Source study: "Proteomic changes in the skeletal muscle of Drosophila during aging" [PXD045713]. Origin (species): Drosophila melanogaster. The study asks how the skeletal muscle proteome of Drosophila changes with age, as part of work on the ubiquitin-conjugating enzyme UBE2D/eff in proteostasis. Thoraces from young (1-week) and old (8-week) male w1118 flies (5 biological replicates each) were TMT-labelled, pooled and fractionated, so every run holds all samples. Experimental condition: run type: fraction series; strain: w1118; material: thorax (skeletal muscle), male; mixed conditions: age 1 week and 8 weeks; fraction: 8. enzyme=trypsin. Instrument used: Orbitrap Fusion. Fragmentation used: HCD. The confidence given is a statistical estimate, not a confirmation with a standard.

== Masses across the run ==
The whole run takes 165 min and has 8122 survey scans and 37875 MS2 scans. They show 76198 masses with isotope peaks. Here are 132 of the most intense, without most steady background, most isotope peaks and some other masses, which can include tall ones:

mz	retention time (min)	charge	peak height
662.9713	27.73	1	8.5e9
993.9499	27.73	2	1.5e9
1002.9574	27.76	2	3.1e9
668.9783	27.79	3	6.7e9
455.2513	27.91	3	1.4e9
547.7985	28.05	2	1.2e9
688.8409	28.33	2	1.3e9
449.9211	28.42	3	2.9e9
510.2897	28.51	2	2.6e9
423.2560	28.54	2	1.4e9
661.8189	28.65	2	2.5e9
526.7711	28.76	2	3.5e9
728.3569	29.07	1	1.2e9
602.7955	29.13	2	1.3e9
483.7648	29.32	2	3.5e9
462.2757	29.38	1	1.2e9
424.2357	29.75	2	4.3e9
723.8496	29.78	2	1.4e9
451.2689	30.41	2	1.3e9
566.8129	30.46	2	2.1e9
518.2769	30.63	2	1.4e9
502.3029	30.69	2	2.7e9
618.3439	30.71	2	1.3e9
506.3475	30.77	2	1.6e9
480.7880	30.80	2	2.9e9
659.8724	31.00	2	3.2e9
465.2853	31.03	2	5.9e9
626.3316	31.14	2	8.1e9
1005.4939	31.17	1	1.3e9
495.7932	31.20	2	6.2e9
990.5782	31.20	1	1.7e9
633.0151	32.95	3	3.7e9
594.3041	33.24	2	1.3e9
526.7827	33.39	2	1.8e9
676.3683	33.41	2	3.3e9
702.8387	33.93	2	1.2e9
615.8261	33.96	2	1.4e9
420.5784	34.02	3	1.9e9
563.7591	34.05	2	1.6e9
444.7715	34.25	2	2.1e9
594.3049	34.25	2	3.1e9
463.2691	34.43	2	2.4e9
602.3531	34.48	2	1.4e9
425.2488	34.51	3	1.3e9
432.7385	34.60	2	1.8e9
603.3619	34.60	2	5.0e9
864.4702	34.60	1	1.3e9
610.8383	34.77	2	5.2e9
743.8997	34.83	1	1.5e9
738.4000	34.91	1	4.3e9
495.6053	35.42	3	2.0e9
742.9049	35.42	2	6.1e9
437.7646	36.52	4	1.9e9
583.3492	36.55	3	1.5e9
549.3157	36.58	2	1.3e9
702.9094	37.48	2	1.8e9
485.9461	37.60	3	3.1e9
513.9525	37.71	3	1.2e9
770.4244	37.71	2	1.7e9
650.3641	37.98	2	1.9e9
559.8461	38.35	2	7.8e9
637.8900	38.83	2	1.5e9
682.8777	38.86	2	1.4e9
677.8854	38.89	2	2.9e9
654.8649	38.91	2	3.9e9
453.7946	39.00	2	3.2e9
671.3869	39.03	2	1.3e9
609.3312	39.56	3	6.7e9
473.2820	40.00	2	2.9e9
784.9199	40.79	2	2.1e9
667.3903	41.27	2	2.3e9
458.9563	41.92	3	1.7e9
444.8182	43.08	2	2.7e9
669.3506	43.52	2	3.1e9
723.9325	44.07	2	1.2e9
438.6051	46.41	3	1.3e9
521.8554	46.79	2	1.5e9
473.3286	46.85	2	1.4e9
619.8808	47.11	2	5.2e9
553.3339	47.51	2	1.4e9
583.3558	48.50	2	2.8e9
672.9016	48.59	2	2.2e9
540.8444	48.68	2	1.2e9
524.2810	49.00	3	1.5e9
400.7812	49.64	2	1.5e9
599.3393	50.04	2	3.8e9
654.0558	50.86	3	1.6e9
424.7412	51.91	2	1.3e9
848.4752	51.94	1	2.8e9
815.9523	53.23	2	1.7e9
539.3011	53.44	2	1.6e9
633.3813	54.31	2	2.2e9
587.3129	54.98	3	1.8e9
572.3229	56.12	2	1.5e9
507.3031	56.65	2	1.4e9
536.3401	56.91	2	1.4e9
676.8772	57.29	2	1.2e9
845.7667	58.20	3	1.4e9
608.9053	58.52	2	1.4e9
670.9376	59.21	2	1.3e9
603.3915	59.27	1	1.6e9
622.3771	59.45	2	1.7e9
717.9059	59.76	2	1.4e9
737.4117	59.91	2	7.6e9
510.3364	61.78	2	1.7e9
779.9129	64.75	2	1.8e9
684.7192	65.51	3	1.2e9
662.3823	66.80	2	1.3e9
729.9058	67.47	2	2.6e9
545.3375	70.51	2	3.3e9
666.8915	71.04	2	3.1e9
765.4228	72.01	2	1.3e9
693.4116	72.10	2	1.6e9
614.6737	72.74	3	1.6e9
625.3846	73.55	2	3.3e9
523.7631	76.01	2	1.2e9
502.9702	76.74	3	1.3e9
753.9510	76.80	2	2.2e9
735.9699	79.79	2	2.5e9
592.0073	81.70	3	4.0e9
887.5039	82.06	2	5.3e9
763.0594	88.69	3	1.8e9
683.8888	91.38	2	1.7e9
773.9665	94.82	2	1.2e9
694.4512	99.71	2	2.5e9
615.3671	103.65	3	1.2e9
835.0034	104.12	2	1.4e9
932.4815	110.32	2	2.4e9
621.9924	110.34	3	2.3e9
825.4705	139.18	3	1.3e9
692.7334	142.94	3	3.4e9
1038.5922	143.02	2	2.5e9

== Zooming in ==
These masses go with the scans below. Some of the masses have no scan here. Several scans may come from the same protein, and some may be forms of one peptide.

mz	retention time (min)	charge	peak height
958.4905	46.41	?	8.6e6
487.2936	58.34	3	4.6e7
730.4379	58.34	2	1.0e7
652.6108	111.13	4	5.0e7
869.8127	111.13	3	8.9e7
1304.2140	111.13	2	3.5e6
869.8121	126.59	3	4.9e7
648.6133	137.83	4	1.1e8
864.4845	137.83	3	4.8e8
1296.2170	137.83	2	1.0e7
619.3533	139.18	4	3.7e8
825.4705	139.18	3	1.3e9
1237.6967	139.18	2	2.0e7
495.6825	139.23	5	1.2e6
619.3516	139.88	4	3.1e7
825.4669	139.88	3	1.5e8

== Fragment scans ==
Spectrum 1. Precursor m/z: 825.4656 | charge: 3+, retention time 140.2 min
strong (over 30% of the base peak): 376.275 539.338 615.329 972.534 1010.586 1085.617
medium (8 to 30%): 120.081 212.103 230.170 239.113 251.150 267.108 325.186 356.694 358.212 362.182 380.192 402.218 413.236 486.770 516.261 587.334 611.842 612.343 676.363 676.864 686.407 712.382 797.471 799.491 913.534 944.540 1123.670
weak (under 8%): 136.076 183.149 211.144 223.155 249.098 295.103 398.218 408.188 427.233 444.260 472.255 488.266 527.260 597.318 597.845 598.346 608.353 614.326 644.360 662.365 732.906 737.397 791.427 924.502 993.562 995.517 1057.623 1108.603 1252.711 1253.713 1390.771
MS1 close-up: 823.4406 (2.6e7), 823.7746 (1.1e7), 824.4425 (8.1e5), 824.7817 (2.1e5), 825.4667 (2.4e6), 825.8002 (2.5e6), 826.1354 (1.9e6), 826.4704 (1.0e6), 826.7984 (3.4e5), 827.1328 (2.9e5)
Leading candidate: (+229.16)-GDNVPIFLHEIPNLFYK(+229.16), probability 0.99
Source protein: GM14349p (anon-WO0153538.36, Q9VAC1)
Fragment matches:
ion	m/z
b4	615.329
y6	1010.586
b7	972.534
b8	1085.617
y2	539.338
y1	376.275
y3	686.407
immonium F	120.081
whole tag	230.170
b3	516.261
a4	587.334
b10²⁺+i	676.864
int. HE	267.108
b10²⁺	676.363
b2	402.218
int. LHE	380.192
int. PN	212.103
b9²⁺+i	612.343
int. IPN	325.186
y4	799.491
int. LHE-H2O	362.182
b9²⁺	611.842
b5	712.382
a7	944.540
y5	913.534
y7	1123.670
int. LH	251.150
int. HE-CO	239.113
int. PIF	358.212
int. PI	211.144
int. HE-H2O	249.098
int. PI-CO	183.149
a8	1057.623
y8+i	1253.713
int. FLH	398.218
int. PNLF	472.255
int. LH-CO	223.155
y8	1252.711
int. FLHE	527.260
y6-NH3	993.562
int. PIFLHE	737.397
a3	488.266
immonium Y	136.076
b11²⁺	732.906
int. PIFLH	608.353
b4-H2O	597.318

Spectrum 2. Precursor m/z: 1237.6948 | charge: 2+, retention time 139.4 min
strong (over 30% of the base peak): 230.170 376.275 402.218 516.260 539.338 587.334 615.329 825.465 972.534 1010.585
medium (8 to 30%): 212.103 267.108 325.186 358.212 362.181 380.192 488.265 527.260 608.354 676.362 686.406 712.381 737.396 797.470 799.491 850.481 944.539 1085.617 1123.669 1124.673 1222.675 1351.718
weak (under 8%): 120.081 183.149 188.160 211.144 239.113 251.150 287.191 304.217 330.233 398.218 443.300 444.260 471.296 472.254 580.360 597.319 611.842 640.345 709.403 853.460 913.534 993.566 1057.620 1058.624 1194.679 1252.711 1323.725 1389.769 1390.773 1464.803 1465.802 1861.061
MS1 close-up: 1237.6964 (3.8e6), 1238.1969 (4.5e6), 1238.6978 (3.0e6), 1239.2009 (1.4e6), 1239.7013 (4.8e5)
The same neutral mass as scan 1, at another charge. Recurring here: that scan's y1, y2, y3, y4, y5, y6, y7 and y8.
Leading candidate: (+229.16)-GDNVPIFLHEIPNLFYK(+229.16), probability 0.99
Source protein: GM14349p (anon-WO0153538.36, Q9VAC1)
Fragment matches:
ion	m/z
b3	516.260
y6	1010.585
b4	615.329
a4	587.334
b2	402.218
whole tag	230.170
y2	539.338
b7	972.534
y1	376.275
b6	825.465
b8	1085.617
int. PIFLHE	737.396
y3	686.406
b5	712.381
a3	488.265
int. LHE	380.192
b10	1351.718
int. PIF	358.212
int. IPN	325.186
y7+i	1124.673
a6	797.470
a7	944.539
y7	1123.669
b10²⁺	676.362
int. PIFLH	608.354
int. HE	267.108
int. FLHE	527.260
b9	1222.675
y4	799.491
int. LHE-H2O	362.181
int. PN	212.103
int. PI	211.144
y9+i	1390.773
y9	1389.769
b11+i	1465.802
y8	1252.711
y5	913.534
int. FLH	398.218
int. PIFL	471.296
b9²⁺	611.842
a10	1323.725
int. PNLF	472.254
b11	1464.803
int. PI-CO	183.149
int. LH	251.150
b4-H2O	597.319
a9	1194.679
b1	287.191
immonium F	120.081
a8+i	1058.624
a8	1057.620
y6-NH3	993.566
int. HE-CO	239.113

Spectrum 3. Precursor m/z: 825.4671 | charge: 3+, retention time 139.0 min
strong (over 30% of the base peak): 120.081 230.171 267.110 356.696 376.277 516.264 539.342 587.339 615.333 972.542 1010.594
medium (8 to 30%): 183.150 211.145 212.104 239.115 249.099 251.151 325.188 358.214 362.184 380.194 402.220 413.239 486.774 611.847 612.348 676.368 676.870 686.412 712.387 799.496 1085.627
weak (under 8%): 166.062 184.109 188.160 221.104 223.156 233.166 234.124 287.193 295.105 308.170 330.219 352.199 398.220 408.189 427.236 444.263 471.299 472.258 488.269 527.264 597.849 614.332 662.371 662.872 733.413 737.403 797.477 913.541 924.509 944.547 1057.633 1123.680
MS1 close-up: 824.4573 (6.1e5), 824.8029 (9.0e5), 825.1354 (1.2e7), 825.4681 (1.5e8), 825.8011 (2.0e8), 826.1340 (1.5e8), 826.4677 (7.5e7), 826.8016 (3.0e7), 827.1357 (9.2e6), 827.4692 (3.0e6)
Same neutral mass as scan 2, at another charge and at about the same time. Recurring here: scan 2's b10²⁺, y1, y2, y3, y4, y5, y6 and y7.
Leading candidate: (+229.16)-GDNVPIFLHEIPNLFYK(+229.16), probability 0.99
Source protein: GM14349p (anon-WO0153538.36, Q9VAC1)
Fragment matches:
ion	m/z
b4	615.333
y2	539.342
y1	376.277
y6	1010.594
immonium F	120.081
whole tag	230.171
b3	516.264
b7	972.542
a4	587.339
int. HE	267.110
y3	686.412
int. PN	212.104
b8	1085.627
int. LHE	380.194
int. IPN	325.188
b10²⁺+i	676.870
b2	402.220
int. LHE-H2O	362.184
b10²⁺	676.368
b9²⁺+i	612.348
b9²⁺	611.847
int. HE-H2O	249.099
int. LH	251.151
int. HE-CO	239.115
int. PIF	358.214
int. PI	211.145
int. PI-CO	183.150
b5	712.387
y4	799.496
int. FLH	398.220
int. LH-CO	223.156
a7	944.547
y5	913.541
int. PNLF	472.258
int. FLHE	527.264
y7	1123.680
a3	488.269
int. PIFLHE	737.403
int. PN-CO	184.109
a8	1057.633
int. PIFL	471.299
b1	287.193

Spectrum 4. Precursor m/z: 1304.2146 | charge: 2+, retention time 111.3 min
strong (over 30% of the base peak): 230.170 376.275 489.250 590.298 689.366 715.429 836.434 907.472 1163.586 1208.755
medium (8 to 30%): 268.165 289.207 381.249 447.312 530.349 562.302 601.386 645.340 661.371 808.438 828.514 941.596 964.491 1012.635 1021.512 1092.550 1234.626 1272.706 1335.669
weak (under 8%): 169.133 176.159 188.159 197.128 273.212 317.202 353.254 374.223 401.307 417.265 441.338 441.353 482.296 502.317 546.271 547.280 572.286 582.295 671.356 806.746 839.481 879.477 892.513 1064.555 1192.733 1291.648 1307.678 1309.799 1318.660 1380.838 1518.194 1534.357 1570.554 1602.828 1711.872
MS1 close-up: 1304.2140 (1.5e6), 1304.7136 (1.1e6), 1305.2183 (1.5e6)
Leading candidate: (+229.16)-SGDTVFAGGAAATPVALLNAM(+15.99)AK(+229.16), probability 0.99
Source protein: GM14349p (anon-WO0153538.36, Q9VAC1)
Fragment matches:
ion	m/z
b3	489.250
whole tag	230.170
b5	689.366
b4	590.298
b6	836.434
y1	376.275
b11	1163.586
y10-CH4SO	1208.755
b7	907.472
y5-CH4SO	715.429
b10	1092.550
y3-CH4SO	530.349
a5	661.371
y4-CH4SO	601.386
a6	808.438
b12	1234.626
b9	1021.512
y2	447.312
b13	1335.669
b8	964.491
y6-CH4SO	828.514
y8-CH4SO	1012.635
int. PVA	268.165
a4	562.302
a1	289.207
int. PVAL	381.249
y7-CH4SO	941.596
b5-H2O	671.356
b4-H2O	572.286
int. PV	197.128
y12-CH4SO	1380.838
b1	317.202
a10	1064.555
y6	892.513
y11-CH4SO	1309.799
a13	1307.678
a7	879.477
int. PV-CO	169.133
b16	1602.828
b2	374.223

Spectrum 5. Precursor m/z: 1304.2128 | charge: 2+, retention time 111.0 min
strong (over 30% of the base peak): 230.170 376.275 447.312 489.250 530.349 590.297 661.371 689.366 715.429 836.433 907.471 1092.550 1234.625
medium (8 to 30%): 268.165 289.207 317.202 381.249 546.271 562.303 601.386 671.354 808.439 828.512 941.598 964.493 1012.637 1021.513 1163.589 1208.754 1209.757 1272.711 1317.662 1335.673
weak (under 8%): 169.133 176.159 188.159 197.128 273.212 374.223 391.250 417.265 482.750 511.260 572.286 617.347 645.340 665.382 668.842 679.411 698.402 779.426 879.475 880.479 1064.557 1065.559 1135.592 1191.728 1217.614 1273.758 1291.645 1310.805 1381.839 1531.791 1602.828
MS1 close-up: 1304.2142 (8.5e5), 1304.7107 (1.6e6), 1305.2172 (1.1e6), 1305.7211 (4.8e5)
The same precursor as scan 4 and at about the same time. Shared peaks include scan 4's b9, b10, b11, b12, b13, b16, y1 and y2.
Leading candidate: (+229.16)-SGDTVFAGGAAATPVALLNAM(+15.99)AK(+229.16), probability 0.99
Source protein: GM14349p (anon-WO0153538.36, Q9VAC1)
Fragment matches:
ion	m/z
b3	489.250
whole tag	230.170
b5	689.366
b4	590.297
b6	836.433
a5	661.371
b7	907.471
y2	447.312
b10	1092.550
b12	1234.625
y5-CH4SO	715.429
y3-CH4SO	530.349
y1	376.275
b11	1163.589
b9	1021.513
y6-CH4SO	828.512
y10-CH4SO+i	1209.757
b13	1335.673
y10-CH4SO	1208.754
y4-CH4SO	601.386
a6	808.439
b8	964.493
int. PVA	268.165
y7-CH4SO	941.598
y8-CH4SO	1012.637
a4	562.303
b1	317.202
b13-H2O	1317.662
int. PVAL	381.249
b5-H2O	671.354
a1	289.207
y5	779.426
int. PV	197.128
b2	374.223
int. PV-CO	169.133
b15	1531.791
b16	1602.828
y4	665.382
a10	1064.557
a7	879.475
b4-H2O	572.286
a11	1135.592

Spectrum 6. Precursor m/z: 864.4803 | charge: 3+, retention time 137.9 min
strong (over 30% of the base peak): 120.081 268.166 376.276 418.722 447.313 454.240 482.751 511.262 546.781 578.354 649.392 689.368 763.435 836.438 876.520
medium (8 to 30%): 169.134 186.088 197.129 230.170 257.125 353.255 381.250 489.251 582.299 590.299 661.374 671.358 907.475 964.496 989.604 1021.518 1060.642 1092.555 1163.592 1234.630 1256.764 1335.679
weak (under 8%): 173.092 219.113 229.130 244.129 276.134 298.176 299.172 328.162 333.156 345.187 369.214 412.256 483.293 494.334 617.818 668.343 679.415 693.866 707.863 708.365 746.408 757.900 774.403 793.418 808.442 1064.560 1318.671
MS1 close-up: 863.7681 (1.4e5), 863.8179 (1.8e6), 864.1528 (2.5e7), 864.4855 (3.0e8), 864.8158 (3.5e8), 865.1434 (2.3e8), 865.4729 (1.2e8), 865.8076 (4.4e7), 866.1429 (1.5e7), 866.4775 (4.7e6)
Compared with scan 5, the neutral mass is about 15.99 Da lighter. The peaks in common include that scan's b8, b9, b10, b11, b12, b13, y1 and y2. Moved by the same mass: scan 5's y4 to 649.392, y5 to 763.435.
Leading candidate: (+229.16)-SGDTVFAGGAAATPVALLNAMAK(+229.16), probability 0.99
Source protein: GM14349p (anon-WO0153538.36, Q9VAC1)
Fragment matches:
ion	m/z
b5	689.368
y5	763.435
y2	447.313
y3	578.354
b6	836.438
y1	376.276
int. PVA	268.166
y4	649.392
y6	876.520
immonium F	120.081
whole tag	230.170
b3	489.251
b7	907.475
int. PV	197.129
b4	590.299
int. PV-CO	169.134
b9	1021.518
b10	1092.555
y10	1256.764
b11	1163.592
int. PVAL	381.250
int. NA	186.088
a5	661.374
y7	989.604
b8	964.496
b12	1234.630
y8	1060.642
b13	1335.679
b5-H2O	671.358
int. AGGA	257.125
int. ATPV	369.214
int. FAG	276.134
int. AT	173.092
int. AAT	244.129
y5-NH3	746.408
a6	808.442
int. FAGG	333.156
y11²⁺	679.415
a10	1064.560
int. TPV	298.176
int. FA	219.113
int. LNA	299.172
int. PVALL	494.334
int. ALLN	412.256

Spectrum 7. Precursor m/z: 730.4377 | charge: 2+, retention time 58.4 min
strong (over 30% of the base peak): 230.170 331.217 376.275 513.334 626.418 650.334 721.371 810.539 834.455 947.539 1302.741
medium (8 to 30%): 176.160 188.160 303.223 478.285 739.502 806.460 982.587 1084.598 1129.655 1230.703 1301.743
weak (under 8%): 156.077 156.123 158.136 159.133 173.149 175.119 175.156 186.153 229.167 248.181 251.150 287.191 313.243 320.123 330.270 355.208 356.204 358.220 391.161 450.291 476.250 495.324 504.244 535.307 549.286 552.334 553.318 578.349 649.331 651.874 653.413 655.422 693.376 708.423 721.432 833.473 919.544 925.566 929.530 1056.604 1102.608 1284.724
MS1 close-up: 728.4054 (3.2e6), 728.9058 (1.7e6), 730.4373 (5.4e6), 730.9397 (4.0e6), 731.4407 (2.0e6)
Leading candidate: (+229.16)-TFGDAIIHK(+229.16), probability 0.99
Source protein: GM14349p (anon-WO0153538.36, Q9VAC1)
Fragment matches:
ion	m/z
whole tag	230.170
b4	650.334
y2	513.334
b6	834.455
y1	376.275
b5	721.371
b7	947.539
y3	626.418
y5	810.539
b1	331.217
a6	806.460
a1	303.223
y8	1129.655
b2	478.285
b8	1084.598
y7	982.587
y4	739.502
b3	535.307
parent-H2O²⁺	721.432
a2	450.291
a5	693.376
a8	1056.604
y6	925.566
a7	919.544
int. FGDA	391.161
y2-H2O	495.324
int. FGD	320.123
b7-H2O	929.530
int. IH	251.150

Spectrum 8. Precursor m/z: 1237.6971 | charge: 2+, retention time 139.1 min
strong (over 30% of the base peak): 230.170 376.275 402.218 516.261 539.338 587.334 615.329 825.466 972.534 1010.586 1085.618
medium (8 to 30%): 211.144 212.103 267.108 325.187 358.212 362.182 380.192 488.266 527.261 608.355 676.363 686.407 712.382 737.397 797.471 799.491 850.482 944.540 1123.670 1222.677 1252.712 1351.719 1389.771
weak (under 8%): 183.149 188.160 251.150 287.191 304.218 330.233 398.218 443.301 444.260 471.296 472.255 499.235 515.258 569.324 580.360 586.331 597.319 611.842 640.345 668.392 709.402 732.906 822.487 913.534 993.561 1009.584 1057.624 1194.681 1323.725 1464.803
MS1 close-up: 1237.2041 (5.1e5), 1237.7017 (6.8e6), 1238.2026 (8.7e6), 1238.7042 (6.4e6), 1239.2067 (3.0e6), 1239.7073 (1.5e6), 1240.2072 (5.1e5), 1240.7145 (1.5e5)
Same neutral mass as scan 3, in a different charge state and at about the same time. The peaks in common include that scan's b10²⁺, y1, y2, y3, y4, y5, y6 and y7.
Leading candidate: (+229.16)-GDNVPIFLHEIPNLFYK(+229.16), probability 0.99
Source protein: GM14349p (anon-WO0153538.36, Q9VAC1)
Fragment matches:
ion	m/z
y6	1010.586
b3	516.261
b4	615.329
a4	587.334
b2	402.218
b7	972.534
whole tag	230.170
b6	825.466
y2	539.338
b8	1085.618
y1	376.275
int. PIFLHE	737.397
y3	686.407
b5	712.382
b10	1351.719
int. LHE	380.192
a3	488.266
b9	1222.677
int. PIF	358.212
a6	797.471
y7	1123.670
int. IPN	325.187
a7	944.540
b10²⁺	676.363
int. PIFLH	608.355
int. HE	267.108
y4	799.491
int. FLHE	527.261
y9	1389.771
int. PN	212.103
int. LHE-H2O	362.182
int. PI	211.144
y8	1252.712
b11	1464.803
y5	913.534
int. PIFL	471.296
a10	1323.725
b9²⁺	611.842
int. FLH	398.218
int. PI-CO	183.149
a9	1194.681
a8	1057.624
int. PNLF	472.255
int. LH	251.150
b11²⁺	732.906
b1	287.191
y6-NH3	993.561
b4-H2O	597.319
b3-NH3	499.235
y3-H2O	668.392

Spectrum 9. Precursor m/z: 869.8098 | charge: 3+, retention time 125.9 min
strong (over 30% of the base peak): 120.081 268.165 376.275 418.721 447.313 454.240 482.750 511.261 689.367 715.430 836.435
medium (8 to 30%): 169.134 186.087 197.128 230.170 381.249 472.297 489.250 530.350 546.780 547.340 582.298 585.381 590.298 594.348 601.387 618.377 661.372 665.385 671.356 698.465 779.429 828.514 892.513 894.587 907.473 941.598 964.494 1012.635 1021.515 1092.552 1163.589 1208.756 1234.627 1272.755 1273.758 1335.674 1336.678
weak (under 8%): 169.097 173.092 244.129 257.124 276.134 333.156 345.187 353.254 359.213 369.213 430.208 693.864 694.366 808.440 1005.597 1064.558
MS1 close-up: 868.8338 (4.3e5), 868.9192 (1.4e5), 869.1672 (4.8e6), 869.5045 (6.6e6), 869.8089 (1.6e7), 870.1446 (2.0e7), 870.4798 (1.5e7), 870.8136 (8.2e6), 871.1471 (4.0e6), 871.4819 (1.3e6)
Same neutral mass as scan 5, in a different charge state, but 15 min later. Shared peaks include scan 5's b10, b11, b12, b13, y1, y2, y4 and y5.
Leading candidate: (+229.16)-SGDTVFAGGAAATPVALLNAM(+15.99)AK(+229.16), probability 0.99
Source protein: GM14349p (anon-WO0153538.36, Q9VAC1)
Fragment matches:
ion	m/z
b5	689.367
b6	836.435
y5-CH4SO	715.430
int. PVA	268.165
y2	447.313
y1	376.275
immonium F	120.081
b7	907.473
b3	489.250
y5	779.429
b9	1021.515
y6-CH4SO	828.514
b10	1092.552
y3-CH4SO	530.350
b4	590.298
y4-CH4SO	601.387
whole tag	230.170
y10-CH4SO	1208.756
b11	1163.589
int. PV	197.128
int. PV-CO	169.134
y3	594.348
y4	665.385
b12	1234.627
b8	964.494
y6	892.513
int. PVAL	381.249
a5	661.372
y7-CH4SO	941.598
int. NA	186.087
y8-CH4SO	1012.635
b13+i	1336.678
b13	1335.674
y10+i	1273.758
y10	1272.755
b5-H2O	671.356
int. AGGA	257.124
int. AT	173.092
int. FAG	276.134
a6	808.440
int. FAGG	333.156
y7	1005.597
int. ATPV	369.213
a10	1064.558
int. AAT	244.129
Probably mixed in: (+229.16)-EIILPVPAFNVINGGSHAGNK(+229.16) (3+), giving b2 472.297, y3 547.340, b3 585.381, y4 618.377, b4 698.465, b6 894.587

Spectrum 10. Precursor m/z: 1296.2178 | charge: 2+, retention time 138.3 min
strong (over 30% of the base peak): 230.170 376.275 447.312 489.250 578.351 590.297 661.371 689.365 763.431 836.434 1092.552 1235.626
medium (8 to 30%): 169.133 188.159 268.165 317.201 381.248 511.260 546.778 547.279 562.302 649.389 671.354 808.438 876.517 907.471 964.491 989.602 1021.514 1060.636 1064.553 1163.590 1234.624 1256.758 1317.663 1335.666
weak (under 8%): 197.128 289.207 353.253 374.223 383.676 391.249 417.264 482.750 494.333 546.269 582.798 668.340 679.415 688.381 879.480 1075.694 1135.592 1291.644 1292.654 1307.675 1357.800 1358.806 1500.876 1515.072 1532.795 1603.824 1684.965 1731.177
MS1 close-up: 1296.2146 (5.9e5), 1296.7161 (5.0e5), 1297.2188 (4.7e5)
Same neutral mass as scan 6, at another charge and at about the same time. Recurring here: that scan's y2, y3, y4, y5, y6, y7, y8 and y10.
Leading candidate: (+229.16)-SGDTVFAGGAAATPVALLNAMAK(+229.16), probability 0.99
Source protein: GM14349p (anon-WO0153538.36, Q9VAC1)
Fragment matches:
ion	m/z
b3	489.250
whole tag	230.170
b4	590.297
b5	689.365
b6	836.434
y1	376.275
y2	447.312
y5	763.431
y3	578.351
b10	1092.552
b12+i	1235.626
a5	661.371
b7	907.471
y10	1256.758
b12	1234.624
b11	1163.590
a6	808.438
b9	1021.514
y4	649.389
y6	876.517
b13	1335.666
b8	964.491
y7	989.602
y8	1060.636
int. PVA	268.165
b1	317.201
a4	562.302
a10	1064.553
int. PVAL	381.248
b5-H2O	671.354
b13-H2O	1317.663
int. PV-CO	169.133
int. PV	197.128
a11	1135.592
a1	289.207
int. PVALL	494.333
b2	374.223
y11	1357.800
y16	1684.965
a13	1307.675
a7	879.480

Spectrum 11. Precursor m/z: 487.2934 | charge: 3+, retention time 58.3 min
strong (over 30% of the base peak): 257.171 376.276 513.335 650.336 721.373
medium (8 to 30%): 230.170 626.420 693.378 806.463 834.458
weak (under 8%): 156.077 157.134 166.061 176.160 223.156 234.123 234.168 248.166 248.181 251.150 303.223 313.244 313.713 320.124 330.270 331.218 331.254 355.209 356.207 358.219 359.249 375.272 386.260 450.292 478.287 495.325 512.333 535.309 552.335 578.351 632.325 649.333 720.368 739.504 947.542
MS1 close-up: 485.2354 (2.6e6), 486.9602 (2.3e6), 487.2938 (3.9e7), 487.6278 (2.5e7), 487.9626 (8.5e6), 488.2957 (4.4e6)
Same neutral mass as scan 7, in a different charge state and at about the same time. The peaks in common include scan 7's b4, b5, b6, b7, y1, y2, y3 and y4.
Leading candidate: (+229.16)-TFGDAIIHK(+229.16), probability 0.99
Source protein: GM14349p (anon-WO0153538.36, Q9VAC1)
Fragment matches:
ion	m/z
b4	650.336
b5	721.373
y2	513.335
y1	376.276
y2²⁺	257.171
whole tag	230.170
b6	834.458
y3	626.420
a6	806.463
a5	693.378
b1	331.218
b3	535.309
b2	478.287
y3²⁺	313.713
b7	947.542
y2-H2O	495.325
int. IH	251.150
a1	303.223
y4	739.504
y1-NH3	359.249
int. IH-CO	223.156
int. FGD	320.124
a2	450.292
b4-H2O	632.325

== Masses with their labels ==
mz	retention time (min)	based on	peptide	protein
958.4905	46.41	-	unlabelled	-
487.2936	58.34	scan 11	(+229.16)-TFGDAIIHK(+229.16)	GM14349p (Q9VAC1)
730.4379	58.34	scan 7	(+229.16)-TFGDAIIHK(+229.16)	GM14349p (Q9VAC1)
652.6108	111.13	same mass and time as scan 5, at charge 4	(+229.16)-SGDTVFAGGAAATPVALLNAM(+15.99)AK(+229.16)	GM14349p (Q9VAC1)
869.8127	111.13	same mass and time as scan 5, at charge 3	(+229.16)-SGDTVFAGGAAATPVALLNAM(+15.99)AK(+229.16)	GM14349p (Q9VAC1)
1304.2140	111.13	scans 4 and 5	(+229.16)-SGDTVFAGGAAATPVALLNAM(+15.99)AK(+229.16)	GM14349p (Q9VAC1)
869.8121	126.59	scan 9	(+229.16)-SGDTVFAGGAAATPVALLNAM(+15.99)AK(+229.16)	GM14349p (Q9VAC1)
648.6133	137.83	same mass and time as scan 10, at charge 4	(+229.16)-SGDTVFAGGAAATPVALLNAMAK(+229.16)	GM14349p (Q9VAC1)
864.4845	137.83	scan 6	(+229.16)-SGDTVFAGGAAATPVALLNAMAK(+229.16)	GM14349p (Q9VAC1)
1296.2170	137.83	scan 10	(+229.16)-SGDTVFAGGAAATPVALLNAMAK(+229.16)	GM14349p (Q9VAC1)
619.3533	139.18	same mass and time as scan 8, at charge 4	(+229.16)-GDNVPIFLHEIPNLFYK(+229.16)	GM14349p (Q9VAC1)
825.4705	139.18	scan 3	(+229.16)-GDNVPIFLHEIPNLFYK(+229.16)	GM14349p (Q9VAC1)
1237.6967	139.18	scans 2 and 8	(+229.16)-GDNVPIFLHEIPNLFYK(+229.16)	GM14349p (Q9VAC1)
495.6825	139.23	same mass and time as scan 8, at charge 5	(+229.16)-GDNVPIFLHEIPNLFYK(+229.16)	GM14349p (Q9VAC1)
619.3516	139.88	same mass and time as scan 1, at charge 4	(+229.16)-GDNVPIFLHEIPNLFYK(+229.16)	GM14349p (Q9VAC1)
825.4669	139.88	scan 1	(+229.16)-GDNVPIFLHEIPNLFYK(+229.16)	GM14349p (Q9VAC1)

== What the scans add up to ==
- Scans 1, 2, 3, 4, 5, 6, 7, 8, 9, 10 and 11: 3 peptides of GM14349p (anon-WO0153538.36, Q9VAC1). These scans cover residues 60-82, 134-150 and 201-209 of its 477 residues.